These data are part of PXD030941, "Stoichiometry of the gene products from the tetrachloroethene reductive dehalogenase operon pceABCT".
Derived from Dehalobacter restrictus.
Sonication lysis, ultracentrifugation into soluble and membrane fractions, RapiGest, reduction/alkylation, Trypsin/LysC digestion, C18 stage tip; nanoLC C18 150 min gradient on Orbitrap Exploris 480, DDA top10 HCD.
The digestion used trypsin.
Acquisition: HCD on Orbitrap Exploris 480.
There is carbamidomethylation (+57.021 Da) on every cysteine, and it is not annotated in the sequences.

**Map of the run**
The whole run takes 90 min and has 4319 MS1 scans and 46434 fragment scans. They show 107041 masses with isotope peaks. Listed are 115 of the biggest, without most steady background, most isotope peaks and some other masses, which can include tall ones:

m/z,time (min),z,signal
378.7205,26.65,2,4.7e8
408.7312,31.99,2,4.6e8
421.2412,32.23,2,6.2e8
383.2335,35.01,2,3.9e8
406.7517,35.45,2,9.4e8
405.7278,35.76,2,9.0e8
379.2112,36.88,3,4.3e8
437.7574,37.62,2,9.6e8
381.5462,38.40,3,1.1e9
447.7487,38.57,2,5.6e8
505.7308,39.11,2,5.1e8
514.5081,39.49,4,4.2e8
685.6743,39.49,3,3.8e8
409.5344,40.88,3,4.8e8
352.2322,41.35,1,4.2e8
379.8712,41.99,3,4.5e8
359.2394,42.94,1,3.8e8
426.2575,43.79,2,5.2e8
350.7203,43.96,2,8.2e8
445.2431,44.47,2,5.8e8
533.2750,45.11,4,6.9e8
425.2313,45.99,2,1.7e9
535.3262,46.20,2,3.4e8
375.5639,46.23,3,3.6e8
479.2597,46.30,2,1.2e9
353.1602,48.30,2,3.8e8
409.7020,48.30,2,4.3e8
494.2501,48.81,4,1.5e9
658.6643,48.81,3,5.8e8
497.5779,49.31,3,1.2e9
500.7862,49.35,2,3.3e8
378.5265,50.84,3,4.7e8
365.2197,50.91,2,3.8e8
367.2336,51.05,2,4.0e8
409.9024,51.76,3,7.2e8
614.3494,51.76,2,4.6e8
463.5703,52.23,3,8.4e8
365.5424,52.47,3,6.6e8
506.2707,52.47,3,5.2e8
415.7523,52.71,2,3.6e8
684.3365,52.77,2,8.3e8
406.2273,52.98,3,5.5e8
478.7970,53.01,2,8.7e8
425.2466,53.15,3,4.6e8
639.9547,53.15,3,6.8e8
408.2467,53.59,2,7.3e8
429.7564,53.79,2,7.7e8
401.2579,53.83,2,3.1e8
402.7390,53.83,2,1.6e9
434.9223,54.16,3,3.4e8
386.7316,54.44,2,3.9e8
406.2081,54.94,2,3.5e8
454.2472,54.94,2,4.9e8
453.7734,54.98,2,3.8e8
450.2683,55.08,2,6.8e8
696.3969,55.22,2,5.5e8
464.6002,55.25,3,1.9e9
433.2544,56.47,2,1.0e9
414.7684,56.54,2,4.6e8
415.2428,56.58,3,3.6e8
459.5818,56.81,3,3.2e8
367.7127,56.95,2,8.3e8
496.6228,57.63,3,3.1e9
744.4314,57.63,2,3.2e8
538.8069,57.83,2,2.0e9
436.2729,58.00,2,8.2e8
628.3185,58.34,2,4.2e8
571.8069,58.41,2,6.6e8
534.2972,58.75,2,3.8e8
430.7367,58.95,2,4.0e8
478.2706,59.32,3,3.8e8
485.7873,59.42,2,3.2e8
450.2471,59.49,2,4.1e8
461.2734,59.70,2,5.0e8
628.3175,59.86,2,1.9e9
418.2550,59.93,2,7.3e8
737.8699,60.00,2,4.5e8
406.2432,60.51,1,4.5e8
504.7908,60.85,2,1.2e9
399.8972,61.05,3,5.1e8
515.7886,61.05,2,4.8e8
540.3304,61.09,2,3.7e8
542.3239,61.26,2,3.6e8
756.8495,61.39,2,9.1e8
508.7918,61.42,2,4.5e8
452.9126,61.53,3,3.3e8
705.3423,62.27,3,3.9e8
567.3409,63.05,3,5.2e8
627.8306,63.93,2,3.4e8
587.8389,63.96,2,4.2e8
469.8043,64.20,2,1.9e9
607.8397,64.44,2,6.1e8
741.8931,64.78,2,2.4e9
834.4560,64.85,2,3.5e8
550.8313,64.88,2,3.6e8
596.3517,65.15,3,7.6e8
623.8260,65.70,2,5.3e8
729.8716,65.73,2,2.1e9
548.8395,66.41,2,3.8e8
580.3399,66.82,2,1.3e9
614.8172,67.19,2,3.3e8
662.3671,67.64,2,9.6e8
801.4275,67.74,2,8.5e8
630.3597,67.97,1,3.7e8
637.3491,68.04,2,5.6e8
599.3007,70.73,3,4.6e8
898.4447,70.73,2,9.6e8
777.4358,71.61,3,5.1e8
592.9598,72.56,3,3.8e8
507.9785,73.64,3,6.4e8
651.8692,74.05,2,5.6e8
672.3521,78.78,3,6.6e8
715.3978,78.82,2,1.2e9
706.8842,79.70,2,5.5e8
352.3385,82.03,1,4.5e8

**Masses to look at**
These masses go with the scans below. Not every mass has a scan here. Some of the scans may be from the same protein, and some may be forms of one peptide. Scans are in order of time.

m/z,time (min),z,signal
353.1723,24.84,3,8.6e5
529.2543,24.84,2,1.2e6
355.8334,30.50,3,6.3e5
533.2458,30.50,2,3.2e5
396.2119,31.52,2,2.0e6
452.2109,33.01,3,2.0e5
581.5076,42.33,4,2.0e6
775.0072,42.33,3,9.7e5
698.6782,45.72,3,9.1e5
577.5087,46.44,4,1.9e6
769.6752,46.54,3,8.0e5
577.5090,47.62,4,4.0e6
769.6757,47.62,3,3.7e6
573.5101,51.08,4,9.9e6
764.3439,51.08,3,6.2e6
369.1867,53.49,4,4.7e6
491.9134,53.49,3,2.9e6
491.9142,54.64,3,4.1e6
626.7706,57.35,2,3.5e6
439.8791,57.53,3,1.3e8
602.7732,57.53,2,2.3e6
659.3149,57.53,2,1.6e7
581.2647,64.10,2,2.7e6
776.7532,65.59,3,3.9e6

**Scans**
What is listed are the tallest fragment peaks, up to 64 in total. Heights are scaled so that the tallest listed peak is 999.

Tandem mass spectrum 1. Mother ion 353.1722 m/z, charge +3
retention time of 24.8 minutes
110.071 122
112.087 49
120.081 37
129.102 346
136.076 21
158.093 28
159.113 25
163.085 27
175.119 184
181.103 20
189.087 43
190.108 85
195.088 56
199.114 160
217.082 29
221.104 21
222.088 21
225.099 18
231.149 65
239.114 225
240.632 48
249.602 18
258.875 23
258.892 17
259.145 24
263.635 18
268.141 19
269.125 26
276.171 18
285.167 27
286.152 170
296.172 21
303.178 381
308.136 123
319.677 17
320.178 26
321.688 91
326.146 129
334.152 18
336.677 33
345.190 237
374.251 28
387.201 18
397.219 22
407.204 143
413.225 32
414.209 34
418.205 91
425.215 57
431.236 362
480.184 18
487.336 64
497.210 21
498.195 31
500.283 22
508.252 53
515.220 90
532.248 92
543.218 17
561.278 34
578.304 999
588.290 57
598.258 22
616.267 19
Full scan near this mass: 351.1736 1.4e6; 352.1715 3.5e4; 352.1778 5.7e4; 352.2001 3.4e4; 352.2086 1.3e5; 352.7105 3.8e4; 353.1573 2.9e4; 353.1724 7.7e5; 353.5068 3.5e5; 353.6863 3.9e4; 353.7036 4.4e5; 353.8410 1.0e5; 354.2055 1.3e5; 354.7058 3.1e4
Labelled peaks: y1 (175.119); y2 (303.178); y3 (418.205); y4 (532.248); b2 (239.114); b3 (326.146); b4 (425.215); b5++ (263.635); y1-NH3 (158.093); y2-H2O (285.167); y2-NH3 (286.152); y4-NH3 (515.220); y5-NH3 (616.267); b2-H2O (221.104); b3-H2O (308.136); b4-H2O (407.204); b5-H2O (508.252); a4 (397.219); immonium H (110.071); immonium R-NH3 (112.087)
Best match: THSVTNDQR, 99%

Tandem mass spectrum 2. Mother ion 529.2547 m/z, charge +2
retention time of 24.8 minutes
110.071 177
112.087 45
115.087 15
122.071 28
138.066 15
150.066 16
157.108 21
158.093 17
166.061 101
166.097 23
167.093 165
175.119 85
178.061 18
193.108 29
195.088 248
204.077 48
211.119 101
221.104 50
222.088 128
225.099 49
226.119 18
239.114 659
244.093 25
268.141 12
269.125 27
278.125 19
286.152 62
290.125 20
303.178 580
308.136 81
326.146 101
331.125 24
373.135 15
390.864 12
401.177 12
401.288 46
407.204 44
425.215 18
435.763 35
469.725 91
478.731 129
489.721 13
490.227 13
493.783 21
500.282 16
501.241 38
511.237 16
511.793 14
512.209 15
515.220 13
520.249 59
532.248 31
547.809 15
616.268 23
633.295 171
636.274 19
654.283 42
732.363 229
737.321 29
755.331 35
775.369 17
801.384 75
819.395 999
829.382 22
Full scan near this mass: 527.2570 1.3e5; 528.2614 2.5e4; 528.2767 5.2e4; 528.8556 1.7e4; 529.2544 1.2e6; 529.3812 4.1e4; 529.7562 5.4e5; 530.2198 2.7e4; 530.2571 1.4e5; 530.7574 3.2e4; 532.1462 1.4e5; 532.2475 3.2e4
Same neutral mass as scan 1, at another charge and at about the same time. The peaks in common include scan 1's b2, b3, b4, y1, y2 and y4.
Labelled peaks: y1 (175.119); y2 (303.178); y4 (532.248); y5 (633.295); y6 (732.363); y7 (819.395); y8++ (478.731); b2 (239.114); b3 (326.146); b4 (425.215); b7 (755.331); y1-H2O (157.108); y1-NH3 (158.093); y2-NH3 (286.152); y3-NH3 (401.177); y4-NH3 (515.220); y5-NH3 (616.268); y7-H2O (801.384); y8-H2O++ (469.725); b2-H2O (221.104); b3-H2O (308.136); b4-H2O (407.204); b7-H2O (737.321); a2 (211.119); prec-H2O++ (520.249); internal-HS (225.099); internal-DQ (244.093); internal-TND (331.125); immonium H (110.071); immonium R-NH3 (112.087)
Best match: THSVTNDQR, 99%

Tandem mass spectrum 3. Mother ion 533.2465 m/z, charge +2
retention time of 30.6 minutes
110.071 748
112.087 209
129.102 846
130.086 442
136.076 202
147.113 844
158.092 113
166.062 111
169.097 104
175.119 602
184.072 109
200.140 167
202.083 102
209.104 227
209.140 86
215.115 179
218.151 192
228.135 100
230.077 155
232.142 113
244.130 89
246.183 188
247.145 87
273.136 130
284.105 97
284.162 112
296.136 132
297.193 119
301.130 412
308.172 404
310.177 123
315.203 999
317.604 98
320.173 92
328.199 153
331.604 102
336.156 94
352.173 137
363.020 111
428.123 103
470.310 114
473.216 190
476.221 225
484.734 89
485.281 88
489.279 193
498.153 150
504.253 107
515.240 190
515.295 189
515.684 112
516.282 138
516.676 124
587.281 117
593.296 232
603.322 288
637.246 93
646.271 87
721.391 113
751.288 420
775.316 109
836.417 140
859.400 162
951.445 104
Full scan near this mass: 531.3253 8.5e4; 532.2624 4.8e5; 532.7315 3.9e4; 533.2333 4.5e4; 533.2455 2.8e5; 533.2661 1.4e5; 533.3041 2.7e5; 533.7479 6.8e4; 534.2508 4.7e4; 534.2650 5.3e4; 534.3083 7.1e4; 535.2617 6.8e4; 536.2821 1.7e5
Labelled peaks: y1 (147.113); y2 (218.151); y3 (315.203); y5 (593.296); y6 (721.391); y7 (836.417); y8 (951.445); y8++ (476.221); b2 (230.077); b6 (751.288); y1-H2O (129.102); y1-NH3 (130.086); y2-H2O (200.140); y3-H2O (297.193); a2 (202.083); immonium Y (136.076)
Best match: NDDKYDPAK, 99%

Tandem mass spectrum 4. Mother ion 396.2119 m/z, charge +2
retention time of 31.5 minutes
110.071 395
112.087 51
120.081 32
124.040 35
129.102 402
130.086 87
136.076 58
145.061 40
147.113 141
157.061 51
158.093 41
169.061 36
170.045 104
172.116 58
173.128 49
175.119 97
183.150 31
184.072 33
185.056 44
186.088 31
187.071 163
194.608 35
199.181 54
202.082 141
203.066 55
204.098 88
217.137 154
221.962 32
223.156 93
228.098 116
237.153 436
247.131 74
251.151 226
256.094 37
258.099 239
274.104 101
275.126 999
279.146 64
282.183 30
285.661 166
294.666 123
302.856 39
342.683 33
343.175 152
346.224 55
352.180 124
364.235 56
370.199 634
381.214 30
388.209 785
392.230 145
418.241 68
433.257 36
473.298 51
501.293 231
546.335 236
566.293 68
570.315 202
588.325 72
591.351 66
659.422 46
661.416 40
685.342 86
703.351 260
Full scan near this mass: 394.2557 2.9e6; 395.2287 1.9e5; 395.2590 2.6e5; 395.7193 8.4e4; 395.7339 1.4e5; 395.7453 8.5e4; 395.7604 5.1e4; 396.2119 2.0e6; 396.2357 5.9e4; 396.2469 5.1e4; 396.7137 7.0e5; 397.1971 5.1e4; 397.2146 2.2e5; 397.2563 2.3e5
Labelled peaks: y2 (204.098); b2 (275.126); b3 (388.209); b4 (501.293); b4++ (251.151); b5 (588.325); b5++ (294.666); y2-H2O (186.088); y2-NH3 (187.071); y3-NH3 (274.104); b3-H2O (370.199); b5-H2O (570.315); b5-H2O++ (285.661); b6-NH3 (685.342); b6-H2O++ (342.683); b6-NH3++ (343.175); a2 (247.131); a4 (473.298); internal-SN-H2O (184.072); internal-SN (202.082); internal-HII (364.235); immonium H (110.071)
Best match: HHIISNA, 40%; HHILSNA, 40%
These differ only by I and L, which have the same mass.

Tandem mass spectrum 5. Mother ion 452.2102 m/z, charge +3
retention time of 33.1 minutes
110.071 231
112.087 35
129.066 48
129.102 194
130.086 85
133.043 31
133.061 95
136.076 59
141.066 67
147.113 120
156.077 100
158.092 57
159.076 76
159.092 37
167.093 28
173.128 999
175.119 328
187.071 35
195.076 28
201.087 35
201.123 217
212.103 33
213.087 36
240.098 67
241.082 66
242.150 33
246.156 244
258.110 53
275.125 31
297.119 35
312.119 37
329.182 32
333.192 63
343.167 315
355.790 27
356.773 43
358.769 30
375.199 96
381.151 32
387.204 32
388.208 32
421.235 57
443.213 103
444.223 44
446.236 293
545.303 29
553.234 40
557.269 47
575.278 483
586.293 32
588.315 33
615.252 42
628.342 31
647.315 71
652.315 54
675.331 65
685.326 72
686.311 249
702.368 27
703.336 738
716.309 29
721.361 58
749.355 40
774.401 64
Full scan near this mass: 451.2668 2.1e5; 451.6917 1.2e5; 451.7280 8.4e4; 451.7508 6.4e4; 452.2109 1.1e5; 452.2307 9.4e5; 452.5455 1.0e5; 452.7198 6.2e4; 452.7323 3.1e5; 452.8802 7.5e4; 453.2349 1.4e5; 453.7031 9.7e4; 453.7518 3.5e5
Labelled peaks: y1 (133.061); b2 (275.125); b3 (388.208); b6 (702.368); b7++ (387.204); immonium H (110.071); immonium C(cam) (133.043)
Best match: HHIISNASCTTN, 30%; HHILSNASCTTN, 30%
These differ only by I and L, which have the same mass.

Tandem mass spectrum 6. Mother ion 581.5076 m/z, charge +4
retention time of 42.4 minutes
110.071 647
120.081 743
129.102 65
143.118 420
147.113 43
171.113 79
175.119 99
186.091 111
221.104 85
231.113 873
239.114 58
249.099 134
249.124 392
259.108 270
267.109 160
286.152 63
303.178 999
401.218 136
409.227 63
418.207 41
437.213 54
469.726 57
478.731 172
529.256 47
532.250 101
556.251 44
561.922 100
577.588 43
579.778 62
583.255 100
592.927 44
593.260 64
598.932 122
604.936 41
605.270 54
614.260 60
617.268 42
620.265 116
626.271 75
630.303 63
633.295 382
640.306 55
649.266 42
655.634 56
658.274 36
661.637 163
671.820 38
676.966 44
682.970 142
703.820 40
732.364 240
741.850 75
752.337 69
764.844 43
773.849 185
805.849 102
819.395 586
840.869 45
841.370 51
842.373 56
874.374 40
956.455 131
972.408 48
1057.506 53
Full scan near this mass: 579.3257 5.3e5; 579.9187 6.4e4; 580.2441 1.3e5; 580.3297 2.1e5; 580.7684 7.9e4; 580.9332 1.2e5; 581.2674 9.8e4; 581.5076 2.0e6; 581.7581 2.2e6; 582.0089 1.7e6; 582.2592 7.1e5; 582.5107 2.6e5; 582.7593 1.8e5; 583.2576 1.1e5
Relative to scan 2, the neutral mass is about 1265.51 Da heavier. Recurring here: that scan's y1, y2, y4, y5, y6, y7 and y8++.
Labelled peaks: y1 (175.119); y2 (303.178); y3 (418.207); y4 (532.250); y5 (633.295); y6 (732.364); y7 (819.395); y8 (956.455); y8++ (478.731); y9 (1057.506); y9++ (529.256); y10++ (579.778); y11++ (630.303); y12++ (703.820); y14++ (805.849); y15++ (874.374); y15+++ (583.255); y16+++ (626.271); y18+++ (682.970); y2-NH3 (286.152); y8-H2O++ (469.726); y12-CH4SO++ (671.820); y14-CH4SO++ (773.849); b2-H2O (259.108); b7-H2O (752.337); a2 (249.124); internal-GI-CO (143.118); internal-GI (171.113); internal-TH-H2O (221.104); internal-TH (239.114); internal-EH-H2O (249.099); internal-EH (267.109); internal-GIEH (437.213); immonium H (110.071); immonium F (120.081)
Best match: EFGIEHGM(+15.99)M(+15.99)TTTHSVTNDQR, 99%

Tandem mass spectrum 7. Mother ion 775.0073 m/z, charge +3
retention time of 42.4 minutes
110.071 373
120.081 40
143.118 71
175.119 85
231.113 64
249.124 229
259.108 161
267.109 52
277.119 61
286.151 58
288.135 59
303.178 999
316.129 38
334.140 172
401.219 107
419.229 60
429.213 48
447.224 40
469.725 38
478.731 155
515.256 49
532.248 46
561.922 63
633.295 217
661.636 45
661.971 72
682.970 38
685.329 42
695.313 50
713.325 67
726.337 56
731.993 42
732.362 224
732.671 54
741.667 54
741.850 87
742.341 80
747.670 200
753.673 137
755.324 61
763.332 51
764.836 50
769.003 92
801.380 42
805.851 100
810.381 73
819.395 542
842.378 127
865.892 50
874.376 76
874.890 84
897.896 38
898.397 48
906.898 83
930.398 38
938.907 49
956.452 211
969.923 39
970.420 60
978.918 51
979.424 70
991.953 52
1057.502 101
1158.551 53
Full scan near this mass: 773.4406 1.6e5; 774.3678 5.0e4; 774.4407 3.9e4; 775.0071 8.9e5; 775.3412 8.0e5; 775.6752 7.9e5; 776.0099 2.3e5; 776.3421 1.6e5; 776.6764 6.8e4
The same neutral mass as scan 6, at another charge and at about the same time. Shared peaks include scan 6's y6, y7, y8, y8++, y9, y14++, y15++ and y18+++.
Labelled peaks: y1 (175.119); y2 (303.178); y4 (532.248); y5 (633.295); y6 (732.362); y7 (819.395); y8 (956.452); y8++ (478.731); y9 (1057.502); y10 (1158.551); y14++ (805.851); y15++ (874.376); y16++ (938.907); y18+++ (682.970); y19+++ (731.993); b2 (277.119); b3 (334.140); b4 (447.224); b6 (713.325); y2-NH3 (286.151); y7-H2O (801.380); y8-H2O++ (469.725); y15-CH4SO++ (842.378); y16-CH4SO++ (906.898); b2-H2O (259.108); b3-H2O (316.129); b4-H2O (429.213); b6-H2O (695.313); a2 (249.124); a4 (419.229); a6 (685.329); prec-CH4SO+++ (753.673); prec-H2O+++ (769.003); internal-EH (267.109); immonium H (110.071); immonium F (120.081)
Best match: EFGIEHGM(+15.99)M(+15.99)TTTHSVTNDQR, 99%

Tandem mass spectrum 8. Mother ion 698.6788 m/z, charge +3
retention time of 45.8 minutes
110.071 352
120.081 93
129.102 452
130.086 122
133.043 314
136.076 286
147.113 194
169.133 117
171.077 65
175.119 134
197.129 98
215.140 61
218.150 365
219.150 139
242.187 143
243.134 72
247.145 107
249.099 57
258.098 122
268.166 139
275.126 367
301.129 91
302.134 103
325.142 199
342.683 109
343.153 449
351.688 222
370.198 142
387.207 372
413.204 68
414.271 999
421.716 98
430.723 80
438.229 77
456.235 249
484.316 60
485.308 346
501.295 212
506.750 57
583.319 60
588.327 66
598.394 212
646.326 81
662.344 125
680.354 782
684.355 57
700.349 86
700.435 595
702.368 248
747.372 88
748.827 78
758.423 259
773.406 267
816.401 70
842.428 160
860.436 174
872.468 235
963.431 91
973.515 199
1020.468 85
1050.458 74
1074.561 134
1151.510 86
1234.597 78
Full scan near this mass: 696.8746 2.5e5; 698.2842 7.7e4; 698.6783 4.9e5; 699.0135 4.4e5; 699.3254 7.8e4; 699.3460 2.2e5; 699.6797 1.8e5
Labelled peaks: y1 (147.113); y2 (218.150); y4 (414.271); y5 (485.308); y6 (598.394); y7 (758.423); y8 (872.468); y9 (973.515); y10 (1074.561); y11 (1234.597); b2 (275.126); b4 (501.295); b5 (588.327); b6 (702.368); b6++ (351.688); b7 (773.406); b7++ (387.207); b8 (860.436); b8++ (430.723); b9 (1020.468); b13++ (748.827); y1-H2O (129.102); y1-NH3 (130.086); b3-H2O (370.198); b6-H2O (684.355); b6-H2O++ (342.683); b8-H2O (842.428); b8-H2O++ (421.716); internal-PV-CO (169.133); internal-PV (197.129); internal-APV (268.166); immonium H (110.071); immonium C(cam) (133.043)
Best match: HHIISNASCTTNCLAPVAK, 99%

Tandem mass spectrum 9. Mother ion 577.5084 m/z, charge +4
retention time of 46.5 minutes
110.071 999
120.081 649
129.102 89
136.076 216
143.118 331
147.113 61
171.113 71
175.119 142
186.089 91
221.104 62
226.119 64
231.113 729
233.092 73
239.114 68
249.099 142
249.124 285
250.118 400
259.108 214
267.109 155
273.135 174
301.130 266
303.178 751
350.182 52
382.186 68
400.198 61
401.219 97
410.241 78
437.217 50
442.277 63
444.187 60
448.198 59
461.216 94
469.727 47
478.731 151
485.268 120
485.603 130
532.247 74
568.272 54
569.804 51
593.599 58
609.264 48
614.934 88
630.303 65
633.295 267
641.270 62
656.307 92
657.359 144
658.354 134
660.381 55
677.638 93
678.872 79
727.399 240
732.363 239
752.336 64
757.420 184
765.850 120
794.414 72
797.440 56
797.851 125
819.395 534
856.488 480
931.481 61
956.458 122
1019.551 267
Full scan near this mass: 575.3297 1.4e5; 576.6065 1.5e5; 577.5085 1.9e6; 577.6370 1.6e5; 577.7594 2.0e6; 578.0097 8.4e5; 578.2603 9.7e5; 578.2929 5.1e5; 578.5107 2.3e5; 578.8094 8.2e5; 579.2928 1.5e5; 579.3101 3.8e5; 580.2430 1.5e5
Against scan 7, the neutral mass is about 16.00 Da lighter. Recurring here: scan 7's y1, y2, y4, y5, y6, y7, y8 and y8++. Moved by the same mass, divided by the ion's charge: scan 7's y14++ to 797.851, y18+++ to 677.638.
Labelled peaks: y1 (175.119); y2 (303.178); y4 (532.247); y5 (633.295); y6 (732.363); y7 (819.395); y8 (956.458); y8++ (478.731); y11++ (630.303); y14++ (797.851); y18+++ (677.638); y3-H2O (400.198); y8-H2O++ (469.727); y14-CH4SO++ (765.850); b2-H2O (259.108); b7-H2O (752.336); a2 (249.124); internal-GI-CO (143.118); internal-GI (171.113); internal-TH-H2O (221.104); internal-TH (239.114); internal-EH-H2O (249.099); internal-EH (267.109); internal-GIEH (437.217); immonium H (110.071); immonium F (120.081)
Best match: EFGIEHGMM(+15.99)TTTHSVTNDQR, 65%; EFGIEHGM(+15.99)MTTTHSVTNDQR, 35%
These differ only in where the modification sits.

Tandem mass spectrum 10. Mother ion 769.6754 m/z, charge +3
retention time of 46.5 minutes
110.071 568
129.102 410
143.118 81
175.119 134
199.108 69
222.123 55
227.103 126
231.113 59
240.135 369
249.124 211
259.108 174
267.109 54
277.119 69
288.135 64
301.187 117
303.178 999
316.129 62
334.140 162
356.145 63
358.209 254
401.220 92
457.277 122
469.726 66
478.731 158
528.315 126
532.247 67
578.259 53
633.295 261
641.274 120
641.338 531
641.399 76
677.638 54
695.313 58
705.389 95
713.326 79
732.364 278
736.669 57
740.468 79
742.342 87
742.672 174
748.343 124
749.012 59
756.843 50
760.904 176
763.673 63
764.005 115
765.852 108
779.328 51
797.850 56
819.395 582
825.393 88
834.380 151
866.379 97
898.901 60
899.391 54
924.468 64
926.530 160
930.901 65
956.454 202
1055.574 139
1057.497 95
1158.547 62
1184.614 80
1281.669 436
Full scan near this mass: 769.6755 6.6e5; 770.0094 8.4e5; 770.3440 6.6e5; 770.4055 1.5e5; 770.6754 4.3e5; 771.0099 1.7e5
Labelled peaks: y1 (175.119); y2 (303.178); y4 (532.247); y5 (633.295); y6 (732.364); y7 (819.395); y8 (956.454); y8++ (478.731); y9 (1057.497); y10 (1158.547); y14++ (797.850); y15++ (866.379); y16++ (930.901); y18+++ (677.638); b2 (277.119); b3 (334.140); b6 (713.326); y8-H2O++ (469.726); y14-CH4SO++ (765.852); y15-CH4SO++ (834.380); y16-CH4SO++ (898.901); b2-H2O (259.108); b3-H2O (316.129); b6-H2O (695.313); b14-H2O++ (779.328); a2 (249.124); prec-CH4SO+++ (748.343); prec-H2O+++ (763.673); prec-NH3+++ (764.005); internal-EH (267.109); immonium H (110.071)
Best match: EFGIEHGM(+15.99)MTTTHSVTNDQR, 50%; EFGIEHGMM(+15.99)TTTHSVTNDQR, 50%
These differ only in where the modification sits.

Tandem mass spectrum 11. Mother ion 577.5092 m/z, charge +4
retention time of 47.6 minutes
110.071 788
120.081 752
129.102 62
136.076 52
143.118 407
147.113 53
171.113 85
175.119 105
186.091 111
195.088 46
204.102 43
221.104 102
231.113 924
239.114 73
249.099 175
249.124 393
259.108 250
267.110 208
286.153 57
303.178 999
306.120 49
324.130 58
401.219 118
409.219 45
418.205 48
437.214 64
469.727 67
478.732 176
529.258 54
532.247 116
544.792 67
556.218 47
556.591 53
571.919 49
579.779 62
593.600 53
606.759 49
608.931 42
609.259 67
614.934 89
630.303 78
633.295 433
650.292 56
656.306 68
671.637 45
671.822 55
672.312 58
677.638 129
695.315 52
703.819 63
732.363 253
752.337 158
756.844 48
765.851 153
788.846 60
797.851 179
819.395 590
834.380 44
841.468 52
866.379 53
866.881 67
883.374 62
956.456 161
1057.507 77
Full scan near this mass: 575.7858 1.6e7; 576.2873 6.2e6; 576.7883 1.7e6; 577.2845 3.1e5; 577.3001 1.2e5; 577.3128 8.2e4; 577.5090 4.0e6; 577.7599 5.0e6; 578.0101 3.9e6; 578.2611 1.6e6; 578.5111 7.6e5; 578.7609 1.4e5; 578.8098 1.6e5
Relative to scan 7, the neutral mass is about 15.99 Da lighter. The peaks in common include that scan's y2, y4, y5, y6, y7, y8, y8++ and y9. Shifted by that mass, divided by the ion's charge: scan 7's y14++ to 797.851, y15++ to 866.379, y18+++ to 677.638.
Labelled peaks: y1 (175.119); y2 (303.178); y3 (418.205); y4 (532.247); y5 (633.295); y6 (732.363); y7 (819.395); y8 (956.456); y8++ (478.732); y9 (1057.507); y9++ (529.258); y10++ (579.779); y11++ (630.303); y12++ (703.819); y14++ (797.851); y15++ (866.379); y18+++ (677.638); y2-NH3 (286.153); y8-H2O++ (469.727); y12-CH4SO++ (671.822); y14-CH4SO++ (765.851); y14-H2O++ (788.846); y15-CH4SO++ (834.380); b2-H2O (259.108); b6-H2O (695.315); b7-H2O (752.337); b8-H2O (883.374); a2 (249.124); internal-GI-CO (143.118); internal-GI (171.113); internal-HG (195.088); internal-TH-H2O (221.104); internal-TH (239.114); internal-EH-H2O (249.099); internal-EH (267.110); internal-EHG-H2O (306.120); internal-EHG (324.130); internal-GIEH (437.214); immonium H (110.071); immonium F (120.081); y15++ iso1 (866.881)
Best match: EFGIEHGMM(+15.99)TTTHSVTNDQR, 98%

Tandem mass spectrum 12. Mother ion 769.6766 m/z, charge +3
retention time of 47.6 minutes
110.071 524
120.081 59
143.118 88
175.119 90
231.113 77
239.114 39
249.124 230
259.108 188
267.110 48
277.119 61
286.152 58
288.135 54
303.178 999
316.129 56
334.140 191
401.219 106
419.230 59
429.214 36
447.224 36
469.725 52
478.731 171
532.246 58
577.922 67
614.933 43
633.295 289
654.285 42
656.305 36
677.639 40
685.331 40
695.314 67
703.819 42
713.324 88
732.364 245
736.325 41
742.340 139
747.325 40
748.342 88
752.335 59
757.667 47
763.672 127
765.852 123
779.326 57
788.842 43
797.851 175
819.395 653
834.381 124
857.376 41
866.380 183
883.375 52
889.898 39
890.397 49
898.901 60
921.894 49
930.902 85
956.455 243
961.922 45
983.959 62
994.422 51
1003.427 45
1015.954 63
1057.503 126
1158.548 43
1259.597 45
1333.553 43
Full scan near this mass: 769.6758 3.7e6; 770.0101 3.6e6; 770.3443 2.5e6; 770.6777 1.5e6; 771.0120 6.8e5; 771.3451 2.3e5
Same neutral mass as scan 11, in a different charge state and at about the same time. Shared peaks include scan 11's y7, y8, y8++, y9, y12++, y14++, y15++ and y18+++.
Labelled peaks: y1 (175.119); y2 (303.178); y4 (532.246); y5 (633.295); y6 (732.364); y7 (819.395); y8 (956.455); y8++ (478.731); y9 (1057.503); y10 (1158.548); y11 (1259.597); y12++ (703.819); y14++ (797.851); y15++ (866.380); y16++ (930.902); y18++ (1015.954); y18+++ (677.639); b2 (277.119); b3 (334.140); b4 (447.224); b6 (713.324); y2-NH3 (286.152); y8-H2O++ (469.725); y14-CH4SO++ (765.852); y14-H2O++ (788.842); y15-CH4SO++ (834.381); y15-H2O++ (857.376); y16-CH4SO++ (898.901); y16-H2O++ (921.894); y18-CH4SO++ (983.959); b2-H2O (259.108); b3-H2O (316.129); b4-H2O (429.214); b6-H2O (695.314); b7-H2O (752.335); b8-H2O (883.375); b12-H2O (1333.553); b14-H2O++ (779.326); a2 (249.124); a4 (419.230); a6 (685.331); prec-CH4SO+++ (748.342); prec-H2O+++ (763.672); internal-TH (239.114); internal-EH (267.110); immonium H (110.071); immonium F (120.081)
Best match: EFGIEHGMM(+15.99)TTTHSVTNDQR, 98%

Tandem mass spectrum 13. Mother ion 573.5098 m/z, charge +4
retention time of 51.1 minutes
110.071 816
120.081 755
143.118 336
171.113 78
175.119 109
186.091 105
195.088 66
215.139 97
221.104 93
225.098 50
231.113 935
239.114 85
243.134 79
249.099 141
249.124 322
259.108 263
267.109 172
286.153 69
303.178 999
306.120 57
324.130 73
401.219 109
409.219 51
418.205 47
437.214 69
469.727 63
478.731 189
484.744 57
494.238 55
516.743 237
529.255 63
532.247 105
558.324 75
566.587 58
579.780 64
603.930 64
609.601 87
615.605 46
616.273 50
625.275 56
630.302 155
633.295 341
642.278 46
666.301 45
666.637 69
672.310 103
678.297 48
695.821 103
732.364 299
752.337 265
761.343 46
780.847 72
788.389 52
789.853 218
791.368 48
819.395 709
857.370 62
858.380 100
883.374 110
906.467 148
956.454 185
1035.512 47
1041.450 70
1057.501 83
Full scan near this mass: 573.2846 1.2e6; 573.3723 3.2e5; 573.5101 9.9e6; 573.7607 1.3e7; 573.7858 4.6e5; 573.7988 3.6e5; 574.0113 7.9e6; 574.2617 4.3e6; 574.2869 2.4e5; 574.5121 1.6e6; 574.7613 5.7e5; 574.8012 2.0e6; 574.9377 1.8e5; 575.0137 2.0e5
Compared with scan 11, this peptide measures about 16.00 Da lighter. The peaks in common include scan 11's y6, y7, y8, y8++, y9, y9++, y10++ and y11++. Shifted by that mass, divided by the ion's charge: scan 11's y12++ to 695.821, y14++ to 789.853, y15++ to 858.380, y18+++ to 672.310.
Labelled peaks: y1 (175.119); y2 (303.178); y3 (418.205); y4 (532.247); y5 (633.295); y6 (732.364); y7 (819.395); y8 (956.454); y8++ (478.731); y9 (1057.501); y9++ (529.255); y10++ (579.780); y11++ (630.302); y12++ (695.821); y13++ (761.343); y14++ (789.853); y15++ (858.380); y16+++ (615.605); y18+++ (672.310); b17+++ (625.275); y2-NH3 (286.153); y5-NH3 (616.273); y8-H2O++ (469.727); y14-H2O++ (780.847); b2-H2O (259.108); b7-H2O (752.337); b8-H2O (883.374); a2 (249.124); internal-GI-CO (143.118); internal-GI (171.113); internal-HG (195.088); internal-IE-CO (215.139); internal-TH-H2O (221.104); internal-HS (225.098); internal-TH (239.114); internal-IE (243.134); internal-EH-H2O (249.099); internal-EH (267.109); internal-EHG-H2O (306.120); internal-EHG (324.130); internal-GIEH (437.214); immonium H (110.071); immonium F (120.081)
Best match: EFGIEHGMMTTTHSVTNDQR, 99%

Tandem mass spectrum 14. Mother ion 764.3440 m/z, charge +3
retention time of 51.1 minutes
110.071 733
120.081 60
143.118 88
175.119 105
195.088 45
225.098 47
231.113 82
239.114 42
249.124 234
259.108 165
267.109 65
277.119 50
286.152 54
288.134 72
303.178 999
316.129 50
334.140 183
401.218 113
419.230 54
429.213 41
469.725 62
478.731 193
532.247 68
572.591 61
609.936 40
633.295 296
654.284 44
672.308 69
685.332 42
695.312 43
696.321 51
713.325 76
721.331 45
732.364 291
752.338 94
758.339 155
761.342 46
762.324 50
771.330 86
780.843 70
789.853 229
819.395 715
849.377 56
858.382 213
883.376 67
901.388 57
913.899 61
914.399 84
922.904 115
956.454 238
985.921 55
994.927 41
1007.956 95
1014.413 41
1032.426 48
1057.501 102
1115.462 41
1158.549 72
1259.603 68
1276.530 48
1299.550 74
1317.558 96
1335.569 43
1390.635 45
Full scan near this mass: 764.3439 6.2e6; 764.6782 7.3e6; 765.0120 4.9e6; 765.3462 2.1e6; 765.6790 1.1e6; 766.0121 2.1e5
Same neutral mass as scan 13, in a different charge state and at about the same time. The peaks in common include that scan's y7, y8, y8++, y9, y13++, y14++, y15++ and y18+++.
Labelled peaks: y1 (175.119); y2 (303.178); y4 (532.247); y5 (633.295); y6 (732.364); y7 (819.395); y8 (956.454); y8++ (478.731); y9 (1057.501); y10 (1158.549); y11 (1259.603); y12 (1390.635); y13++ (761.342); y14++ (789.853); y15++ (858.382); y16++ (922.904); y18++ (1007.956); y18+++ (672.308); y19+++ (721.331); b2 (277.119); b3 (334.140); b6 (713.325); b8 (901.388); b9 (1032.426); b12 (1335.569); b18++ (994.927); y2-NH3 (286.152); y8-H2O++ (469.725); y14-H2O++ (780.843); y15-H2O++ (849.377); y16-H2O++ (913.899); y16-NH3++ (914.399); b2-H2O (259.108); b3-H2O (316.129); b4-H2O (429.213); b6-H2O (695.312); b7-H2O (752.338); b8-H2O (883.376); b9-H2O (1014.413); b10-H2O (1115.462); b12-H2O (1317.558); b14-H2O++ (771.330); b18-H2O++ (985.921); a2 (249.124); a6 (685.332); prec-H2O+++ (758.339); internal-HG (195.088); internal-HS (225.098); internal-TH (239.114); internal-EH (267.109); immonium H (110.071); immonium F (120.081)
Best match: EFGIEHGMMTTTHSVTNDQR, 99%

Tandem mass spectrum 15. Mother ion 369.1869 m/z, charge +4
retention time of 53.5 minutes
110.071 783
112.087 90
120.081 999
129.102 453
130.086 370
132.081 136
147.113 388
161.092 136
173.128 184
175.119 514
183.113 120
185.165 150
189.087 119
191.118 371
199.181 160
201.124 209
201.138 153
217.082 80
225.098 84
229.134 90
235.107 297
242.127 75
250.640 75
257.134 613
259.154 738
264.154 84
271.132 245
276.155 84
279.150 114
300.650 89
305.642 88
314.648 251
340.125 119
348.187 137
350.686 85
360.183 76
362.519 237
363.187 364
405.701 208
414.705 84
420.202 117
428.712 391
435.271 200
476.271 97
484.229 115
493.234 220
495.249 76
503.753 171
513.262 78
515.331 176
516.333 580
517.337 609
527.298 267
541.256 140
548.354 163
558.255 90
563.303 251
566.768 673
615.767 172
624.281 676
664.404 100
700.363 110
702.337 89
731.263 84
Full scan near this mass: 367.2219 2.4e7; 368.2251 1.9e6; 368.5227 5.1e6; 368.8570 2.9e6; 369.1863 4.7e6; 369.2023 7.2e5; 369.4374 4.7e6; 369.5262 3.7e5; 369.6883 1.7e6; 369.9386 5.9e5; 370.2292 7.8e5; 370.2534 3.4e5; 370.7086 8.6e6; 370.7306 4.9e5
Labelled peaks: y1 (175.119); y3++ (259.154); y5++ (360.183); y6++ (428.712); y7++ (493.234); y8++ (566.768); y9++ (624.281); y3-NH3++ (250.640); y5-NH3 (702.337); y6-NH3++ (420.202); y7-H2O++ (484.229); y8-NH3++ (558.255); y9-NH3++ (615.767); a2 (199.181); internal-HSD (340.125); immonium H (110.071); immonium R-NH3 (112.087); immonium F (120.081)
Best match: ILDFEHSDWRR, 99%

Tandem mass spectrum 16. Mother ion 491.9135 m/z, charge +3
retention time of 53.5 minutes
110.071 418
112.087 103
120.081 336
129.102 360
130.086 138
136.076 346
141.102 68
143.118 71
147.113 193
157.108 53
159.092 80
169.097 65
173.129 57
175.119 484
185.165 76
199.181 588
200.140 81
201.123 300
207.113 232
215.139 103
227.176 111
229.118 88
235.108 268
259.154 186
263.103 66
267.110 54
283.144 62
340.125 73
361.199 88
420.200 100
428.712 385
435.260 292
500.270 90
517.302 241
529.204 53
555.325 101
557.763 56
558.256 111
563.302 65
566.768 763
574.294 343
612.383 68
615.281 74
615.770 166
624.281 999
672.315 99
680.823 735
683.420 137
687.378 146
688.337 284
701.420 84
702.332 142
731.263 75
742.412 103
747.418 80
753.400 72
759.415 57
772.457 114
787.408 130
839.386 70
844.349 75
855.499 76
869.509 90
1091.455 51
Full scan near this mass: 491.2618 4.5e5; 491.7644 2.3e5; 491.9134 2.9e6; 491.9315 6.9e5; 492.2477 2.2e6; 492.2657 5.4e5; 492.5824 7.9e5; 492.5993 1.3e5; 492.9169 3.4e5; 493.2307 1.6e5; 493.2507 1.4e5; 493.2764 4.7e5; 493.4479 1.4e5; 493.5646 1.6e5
The same neutral mass as scan 15, in a different charge state and at about the same time. The peaks in common include scan 15's y1, y3++, y6++, y8++ and y9++.
Labelled peaks: y1 (175.119); y3 (517.302); y3++ (259.154); y6++ (428.712); y8++ (566.768); y9++ (624.281); y10++ (680.823); b2 (227.176); y1-H2O (157.108); y3-NH3 (500.270); y5-NH3 (702.332); y6-NH3 (839.386); y6-NH3++ (420.200); y8-H2O++ (557.763); y8-NH3++ (558.256); y9-H2O++ (615.281); y9-NH3++ (615.770); y10-NH3++ (672.315); a2 (199.181); internal-LD-CO (201.123); internal-LD (229.118); internal-DF-CO (235.108); internal-DF (263.103); internal-EH (267.110); internal-HSD (340.125); internal-DFEH (529.204); immonium H (110.071); immonium R-NH3 (112.087); immonium F (120.081); immonium W (159.092)
Best match: ILDFEHSDWRR, 99%

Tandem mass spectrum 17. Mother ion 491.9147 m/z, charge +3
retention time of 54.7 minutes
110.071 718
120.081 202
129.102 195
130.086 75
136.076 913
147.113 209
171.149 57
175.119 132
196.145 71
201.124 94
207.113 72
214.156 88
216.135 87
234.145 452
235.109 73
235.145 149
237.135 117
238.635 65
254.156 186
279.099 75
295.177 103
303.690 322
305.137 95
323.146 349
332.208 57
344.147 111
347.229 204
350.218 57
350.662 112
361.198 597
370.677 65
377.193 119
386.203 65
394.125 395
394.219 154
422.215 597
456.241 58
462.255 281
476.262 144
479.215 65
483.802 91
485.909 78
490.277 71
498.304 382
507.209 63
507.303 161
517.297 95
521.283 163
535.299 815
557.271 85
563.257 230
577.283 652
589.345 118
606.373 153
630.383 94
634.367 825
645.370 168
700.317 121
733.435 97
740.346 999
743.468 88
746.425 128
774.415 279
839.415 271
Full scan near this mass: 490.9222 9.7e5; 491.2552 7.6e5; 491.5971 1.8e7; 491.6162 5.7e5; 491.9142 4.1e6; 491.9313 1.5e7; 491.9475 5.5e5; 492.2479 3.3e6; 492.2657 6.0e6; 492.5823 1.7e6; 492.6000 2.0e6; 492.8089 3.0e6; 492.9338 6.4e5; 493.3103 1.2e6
Labelled peaks: y1 (175.119); y2 (361.198); y4 (563.257); y5 (700.317); y5++ (350.662); b4 (498.304); b5 (645.370); b6 (774.415); b7++ (456.241); b9++ (557.271); a6 (746.425); prec-H2O+++ (485.909); immonium H (110.071); immonium F (120.081)
Best match: RILDFEHSDWR, 98%

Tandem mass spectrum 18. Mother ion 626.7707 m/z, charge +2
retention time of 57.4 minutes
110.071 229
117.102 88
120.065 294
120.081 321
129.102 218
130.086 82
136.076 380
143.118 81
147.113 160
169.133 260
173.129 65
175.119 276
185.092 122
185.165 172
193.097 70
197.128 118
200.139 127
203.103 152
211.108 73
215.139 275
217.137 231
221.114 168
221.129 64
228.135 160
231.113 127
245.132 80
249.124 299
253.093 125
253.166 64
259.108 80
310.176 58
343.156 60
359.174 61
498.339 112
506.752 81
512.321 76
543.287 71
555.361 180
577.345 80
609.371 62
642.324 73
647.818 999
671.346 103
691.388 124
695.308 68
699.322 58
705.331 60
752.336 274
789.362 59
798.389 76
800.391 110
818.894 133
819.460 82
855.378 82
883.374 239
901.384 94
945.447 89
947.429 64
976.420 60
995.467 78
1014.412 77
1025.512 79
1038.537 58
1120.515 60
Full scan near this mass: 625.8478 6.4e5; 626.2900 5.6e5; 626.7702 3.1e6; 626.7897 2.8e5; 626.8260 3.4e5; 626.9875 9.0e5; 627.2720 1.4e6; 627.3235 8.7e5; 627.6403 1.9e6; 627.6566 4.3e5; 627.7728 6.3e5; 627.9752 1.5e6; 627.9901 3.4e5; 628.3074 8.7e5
Against scan 14, the neutral mass is about 1038.48 Da lighter. The peaks in common include that scan's b8. Moved by the same mass: scan 14's y10 to 120.065 (y1 here), y11 to 221.114 (y2 here).
Labelled peaks: y1 (120.065); y2 (221.114); y9 (976.420); b8 (901.384); y2-H2O (203.103); b2-H2O (259.108); b6-H2O (695.308); b7-H2O (752.336); b8-H2O (883.374); b9-H2O (1014.412); a2 (249.124); immonium H (110.071); immonium F (120.081)
Best match: EFGIEHGMMTT, 85%

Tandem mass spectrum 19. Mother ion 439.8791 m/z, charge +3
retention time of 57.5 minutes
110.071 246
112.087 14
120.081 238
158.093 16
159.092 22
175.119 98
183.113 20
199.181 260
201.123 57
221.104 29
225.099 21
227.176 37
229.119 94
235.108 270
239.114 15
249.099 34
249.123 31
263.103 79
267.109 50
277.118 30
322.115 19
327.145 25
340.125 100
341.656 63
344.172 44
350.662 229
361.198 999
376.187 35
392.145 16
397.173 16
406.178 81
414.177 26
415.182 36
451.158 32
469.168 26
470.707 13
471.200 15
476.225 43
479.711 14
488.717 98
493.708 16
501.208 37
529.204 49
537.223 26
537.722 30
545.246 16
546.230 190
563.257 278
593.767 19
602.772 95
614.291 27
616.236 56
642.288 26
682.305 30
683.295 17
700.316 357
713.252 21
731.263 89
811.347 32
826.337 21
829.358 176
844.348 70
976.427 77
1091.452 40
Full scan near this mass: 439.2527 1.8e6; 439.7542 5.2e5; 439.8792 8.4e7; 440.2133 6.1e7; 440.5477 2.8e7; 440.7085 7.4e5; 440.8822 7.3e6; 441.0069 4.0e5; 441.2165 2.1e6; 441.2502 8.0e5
Relative to scan 15, this peptide measures about 156.10 Da lighter. The peaks in common include that scan's y1. Moved by the same mass, divided by the ion's charge: that scan's y6++ to 350.662 (y5++ here), y7++ to 415.182 (y6++ here), y8++ to 488.717 (y7++ here), y9++ to 546.230 (y8++ here).
Labelled peaks: y1 (175.119); y2 (361.198); y3 (476.225); y4 (563.257); y5 (700.316); y5++ (350.662); y6 (829.358); y6++ (415.182); y7 (976.427); y7++ (488.717); y8 (1091.452); y8++ (546.230); y9++ (602.772); b2 (227.176); y1-NH3 (158.093); y2-NH3 (344.172); y4-H2O (545.246); y5-H2O (682.305); y5-NH3 (683.295); y5-H2O++ (341.656); y6-H2O (811.347); y6-H2O++ (406.178); y7-H2O++ (479.711); y8-H2O++ (537.223); y8-NH3++ (537.722); y9-H2O++ (593.767); a2 (199.181); internal-LD-CO (201.123); internal-HS (225.099); internal-LD (229.119); internal-DF-CO (235.108); internal-EH-CO (239.114); internal-EH-H2O (249.099); internal-FE-CO (249.123); internal-DF (263.103); internal-EH (267.109); internal-FE (277.118); internal-HSD-H2O (322.115); internal-HSD (340.125); internal-LDF (376.187); internal-DFE (392.145); internal-FEH (414.177); internal-EHSD (469.168); internal-FEHS (501.208); internal-DFEH (529.204); immonium H (110.071); immonium R-NH3 (112.087); immonium F (120.081); immonium W (159.092)
Best match: ILDFEHSDWR, 99%

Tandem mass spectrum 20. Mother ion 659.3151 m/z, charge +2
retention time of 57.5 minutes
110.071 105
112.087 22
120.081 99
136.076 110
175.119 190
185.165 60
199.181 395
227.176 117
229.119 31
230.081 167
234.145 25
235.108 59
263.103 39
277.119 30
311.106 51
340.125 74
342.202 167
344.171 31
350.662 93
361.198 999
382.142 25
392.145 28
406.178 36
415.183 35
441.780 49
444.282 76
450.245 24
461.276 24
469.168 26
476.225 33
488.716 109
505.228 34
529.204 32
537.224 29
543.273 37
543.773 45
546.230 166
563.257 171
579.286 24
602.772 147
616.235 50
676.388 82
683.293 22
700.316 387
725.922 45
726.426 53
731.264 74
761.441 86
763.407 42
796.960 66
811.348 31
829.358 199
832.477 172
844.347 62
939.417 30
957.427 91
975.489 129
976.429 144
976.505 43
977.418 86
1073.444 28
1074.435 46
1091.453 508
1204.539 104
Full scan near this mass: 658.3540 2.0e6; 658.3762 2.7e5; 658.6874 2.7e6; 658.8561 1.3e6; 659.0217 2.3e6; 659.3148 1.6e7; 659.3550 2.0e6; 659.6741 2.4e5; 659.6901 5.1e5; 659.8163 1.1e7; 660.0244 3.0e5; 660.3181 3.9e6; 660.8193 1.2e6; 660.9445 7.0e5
Same neutral mass as scan 19, at another charge and at about the same time. The peaks in common include that scan's y5++, y6, y6++, y7, y7++, y8, y8++ and y9++.
Labelled peaks: y1 (175.119); y2 (361.198); y3 (476.225); y4 (563.257); y5 (700.316); y5++ (350.662); y6 (829.358); y6++ (415.183); y7 (976.429); y7++ (488.716); y8 (1091.453); y8++ (546.230); y9 (1204.539); y9++ (602.772); b2 (227.176); b3 (342.202); b8 (957.427); y2-NH3 (344.171); y5-NH3 (683.293); y6-H2O (811.348); y6-H2O++ (406.178); y8-H2O (1073.444); y8-NH3 (1074.435); y8-H2O++ (537.224); b8-H2O (939.417); a2 (199.181); internal-LD (229.119); internal-DF-CO (235.108); internal-DF (263.103); internal-FE (277.119); internal-HSD (340.125); internal-DFE (392.145); internal-EHSD (469.168); internal-LDFE (505.228); internal-DFEH (529.204); immonium H (110.071); immonium R-NH3 (112.087); immonium F (120.081)
Best match: ILDFEHSDWR, 99%

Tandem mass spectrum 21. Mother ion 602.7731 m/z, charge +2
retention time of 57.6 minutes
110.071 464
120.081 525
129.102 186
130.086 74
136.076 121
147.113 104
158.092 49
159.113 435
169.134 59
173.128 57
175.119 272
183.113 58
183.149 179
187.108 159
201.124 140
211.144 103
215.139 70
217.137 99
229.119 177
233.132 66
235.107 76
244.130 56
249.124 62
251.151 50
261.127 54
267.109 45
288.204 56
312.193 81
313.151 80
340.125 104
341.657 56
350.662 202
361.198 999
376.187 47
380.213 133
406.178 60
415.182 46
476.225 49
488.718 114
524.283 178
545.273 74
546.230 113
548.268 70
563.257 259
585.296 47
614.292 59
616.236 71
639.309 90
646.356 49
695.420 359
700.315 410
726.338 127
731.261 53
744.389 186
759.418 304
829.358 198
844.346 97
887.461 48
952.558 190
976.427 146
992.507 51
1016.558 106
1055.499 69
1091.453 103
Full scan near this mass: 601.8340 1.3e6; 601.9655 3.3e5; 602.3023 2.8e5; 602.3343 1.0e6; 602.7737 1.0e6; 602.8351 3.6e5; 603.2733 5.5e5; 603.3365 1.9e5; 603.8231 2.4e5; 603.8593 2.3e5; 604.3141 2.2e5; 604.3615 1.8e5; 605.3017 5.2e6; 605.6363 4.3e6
Against scan 19, this peptide measures about 113.08 Da lighter. The two peak together, so the shorter may have broken off the longer in the ion source. Shared peaks include that scan's y5, y5++, y6, y6++, y7, y7++, y8 and y8++.
Labelled peaks: y1 (175.119); y2 (361.198); y3 (476.225); y4 (563.257); y5 (700.315); y5++ (350.662); y6 (829.358); y6++ (415.182); y7 (976.427); y7++ (488.718); y8 (1091.453); y8++ (546.230); b2 (229.119); b3 (376.187); b7 (844.346); y1-NH3 (158.092); y5-H2O++ (341.657); y6-H2O++ (406.178); a2 (201.124); internal-EH (267.109); internal-HSD (340.125); immonium H (110.071); immonium F (120.081)
Best match: LDFEHSDWR, 99%

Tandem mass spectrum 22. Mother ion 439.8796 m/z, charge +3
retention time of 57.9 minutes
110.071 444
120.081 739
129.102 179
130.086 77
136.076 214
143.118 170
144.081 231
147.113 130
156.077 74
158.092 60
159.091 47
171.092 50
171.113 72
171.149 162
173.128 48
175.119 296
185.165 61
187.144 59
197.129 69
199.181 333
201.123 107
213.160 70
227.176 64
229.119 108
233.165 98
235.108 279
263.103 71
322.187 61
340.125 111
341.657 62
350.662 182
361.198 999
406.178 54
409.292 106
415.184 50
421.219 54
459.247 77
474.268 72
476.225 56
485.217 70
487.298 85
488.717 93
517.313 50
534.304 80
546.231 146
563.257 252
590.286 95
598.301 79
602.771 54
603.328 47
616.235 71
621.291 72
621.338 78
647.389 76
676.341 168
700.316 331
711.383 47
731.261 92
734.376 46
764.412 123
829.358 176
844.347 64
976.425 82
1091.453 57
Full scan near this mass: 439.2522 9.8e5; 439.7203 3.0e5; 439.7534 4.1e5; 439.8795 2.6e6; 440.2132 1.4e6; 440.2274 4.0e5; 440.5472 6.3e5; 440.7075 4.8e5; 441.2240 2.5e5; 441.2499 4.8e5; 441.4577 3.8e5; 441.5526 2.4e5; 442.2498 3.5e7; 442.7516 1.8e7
The same neutral mass as scan 20, in a different charge state and at about the same time. Shared peaks include that scan's y5++, y6, y6++, y7, y7++, y8, y8++ and y9++.
Labelled peaks: y1 (175.119); y2 (361.198); y3 (476.225); y4 (563.257); y5 (700.316); y5++ (350.662); y6 (829.358); y6++ (415.184); y7 (976.425); y7++ (488.717); y8 (1091.453); y8++ (546.231); y9++ (602.771); b2 (227.176); y1-NH3 (158.092); y5-H2O++ (341.657); y6-H2O++ (406.178); a2 (199.181); internal-LD-CO (201.123); internal-LD (229.119); internal-DF-CO (235.108); internal-DF (263.103); internal-HSD (340.125); immonium H (110.071); immonium F (120.081); immonium W (159.091)
Best match: ILDFEHSDWR, 99%

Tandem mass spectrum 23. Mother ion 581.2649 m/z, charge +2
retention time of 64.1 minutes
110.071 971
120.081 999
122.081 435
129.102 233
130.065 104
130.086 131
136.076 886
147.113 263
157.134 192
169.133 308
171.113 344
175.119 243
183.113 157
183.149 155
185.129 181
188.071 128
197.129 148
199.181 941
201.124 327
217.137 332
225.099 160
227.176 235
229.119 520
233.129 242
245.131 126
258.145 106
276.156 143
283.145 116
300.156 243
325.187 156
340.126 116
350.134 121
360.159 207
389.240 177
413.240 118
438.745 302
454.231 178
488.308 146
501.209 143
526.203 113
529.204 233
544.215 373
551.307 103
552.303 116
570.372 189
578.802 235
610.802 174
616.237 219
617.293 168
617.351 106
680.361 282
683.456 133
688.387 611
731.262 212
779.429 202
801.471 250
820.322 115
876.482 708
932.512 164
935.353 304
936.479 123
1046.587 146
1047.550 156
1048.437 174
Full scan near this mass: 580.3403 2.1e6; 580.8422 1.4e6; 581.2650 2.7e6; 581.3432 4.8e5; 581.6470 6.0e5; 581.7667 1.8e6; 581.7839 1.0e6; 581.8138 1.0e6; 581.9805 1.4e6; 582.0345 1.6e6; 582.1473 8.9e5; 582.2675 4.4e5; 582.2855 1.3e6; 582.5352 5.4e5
Relative to scan 19, this peptide measures about 156.10 Da lighter. Recurring here: scan 19's b2. Shifted by that mass: scan 19's y5 to 544.215 (y4 here), y7 to 820.322 (y6 here), y8 to 935.353 (y7 here).
Labelled peaks: y4 (544.215); y6 (820.322); y7 (935.353); y8 (1048.437); b2 (227.176); y4-H2O (526.203); a2 (199.181); internal-HSD (340.126); internal-FEHS (501.209); internal-DFEH (529.204); immonium H (110.071); immonium F (120.081)
Best match: ILDFEHSDW, 75%

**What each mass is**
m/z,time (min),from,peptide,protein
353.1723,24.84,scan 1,THSVTNDQR,gap
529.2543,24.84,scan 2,THSVTNDQR,gap
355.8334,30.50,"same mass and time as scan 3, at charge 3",NDDKYDPAK,gap
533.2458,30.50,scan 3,NDDKYDPAK,gap
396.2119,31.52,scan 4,HHIISNA (only a guess),"gap, if the peptide is right"
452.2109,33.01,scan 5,HHIISNASCTTN (only a guess),"gap, if the peptide is right"
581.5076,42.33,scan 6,EFGIEHGM(+15.99)M(+15.99)TTTHSVTNDQR,gap
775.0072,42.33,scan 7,EFGIEHGM(+15.99)M(+15.99)TTTHSVTNDQR,gap
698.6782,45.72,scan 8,HHIISNASCTTNCLAPVAK,gap
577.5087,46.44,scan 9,EFGIEHGMM(+15.99)TTTHSVTNDQR (site uncertain),gap
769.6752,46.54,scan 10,EFGIEHGM(+15.99)MTTTHSVTNDQR (site uncertain),gap
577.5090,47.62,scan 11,EFGIEHGMM(+15.99)TTTHSVTNDQR,gap
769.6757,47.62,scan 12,EFGIEHGMM(+15.99)TTTHSVTNDQR,gap
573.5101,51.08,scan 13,EFGIEHGMMTTTHSVTNDQR,gap
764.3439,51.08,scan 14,EFGIEHGMMTTTHSVTNDQR,gap
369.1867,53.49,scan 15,ILDFEHSDWRR,gap
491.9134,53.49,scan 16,ILDFEHSDWRR,gap
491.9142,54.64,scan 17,RILDFEHSDWR,gap
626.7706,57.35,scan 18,EFGIEHGMMTT,gap
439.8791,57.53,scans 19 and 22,ILDFEHSDWR,gap
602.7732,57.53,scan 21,LDFEHSDWR,gap
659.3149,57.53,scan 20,ILDFEHSDWR,gap
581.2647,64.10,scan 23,ILDFEHSDW (uncertain),"gap, if the peptide is right"
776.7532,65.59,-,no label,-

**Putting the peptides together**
- Scans 1, 2, 3, 6, 7, 8, 9, 10, 11, 12, 13, 14, 15, 16, 17, 18, 19, 20, 21 and 22: 9 peptides of Glyceraldehyde-3-phosphate dehydrogenase (gap, A0A857DIQ6). These scans cover residues 136-163 and 168-198 of its 336 residues. Scans 4, 5 and 23 may belong here too.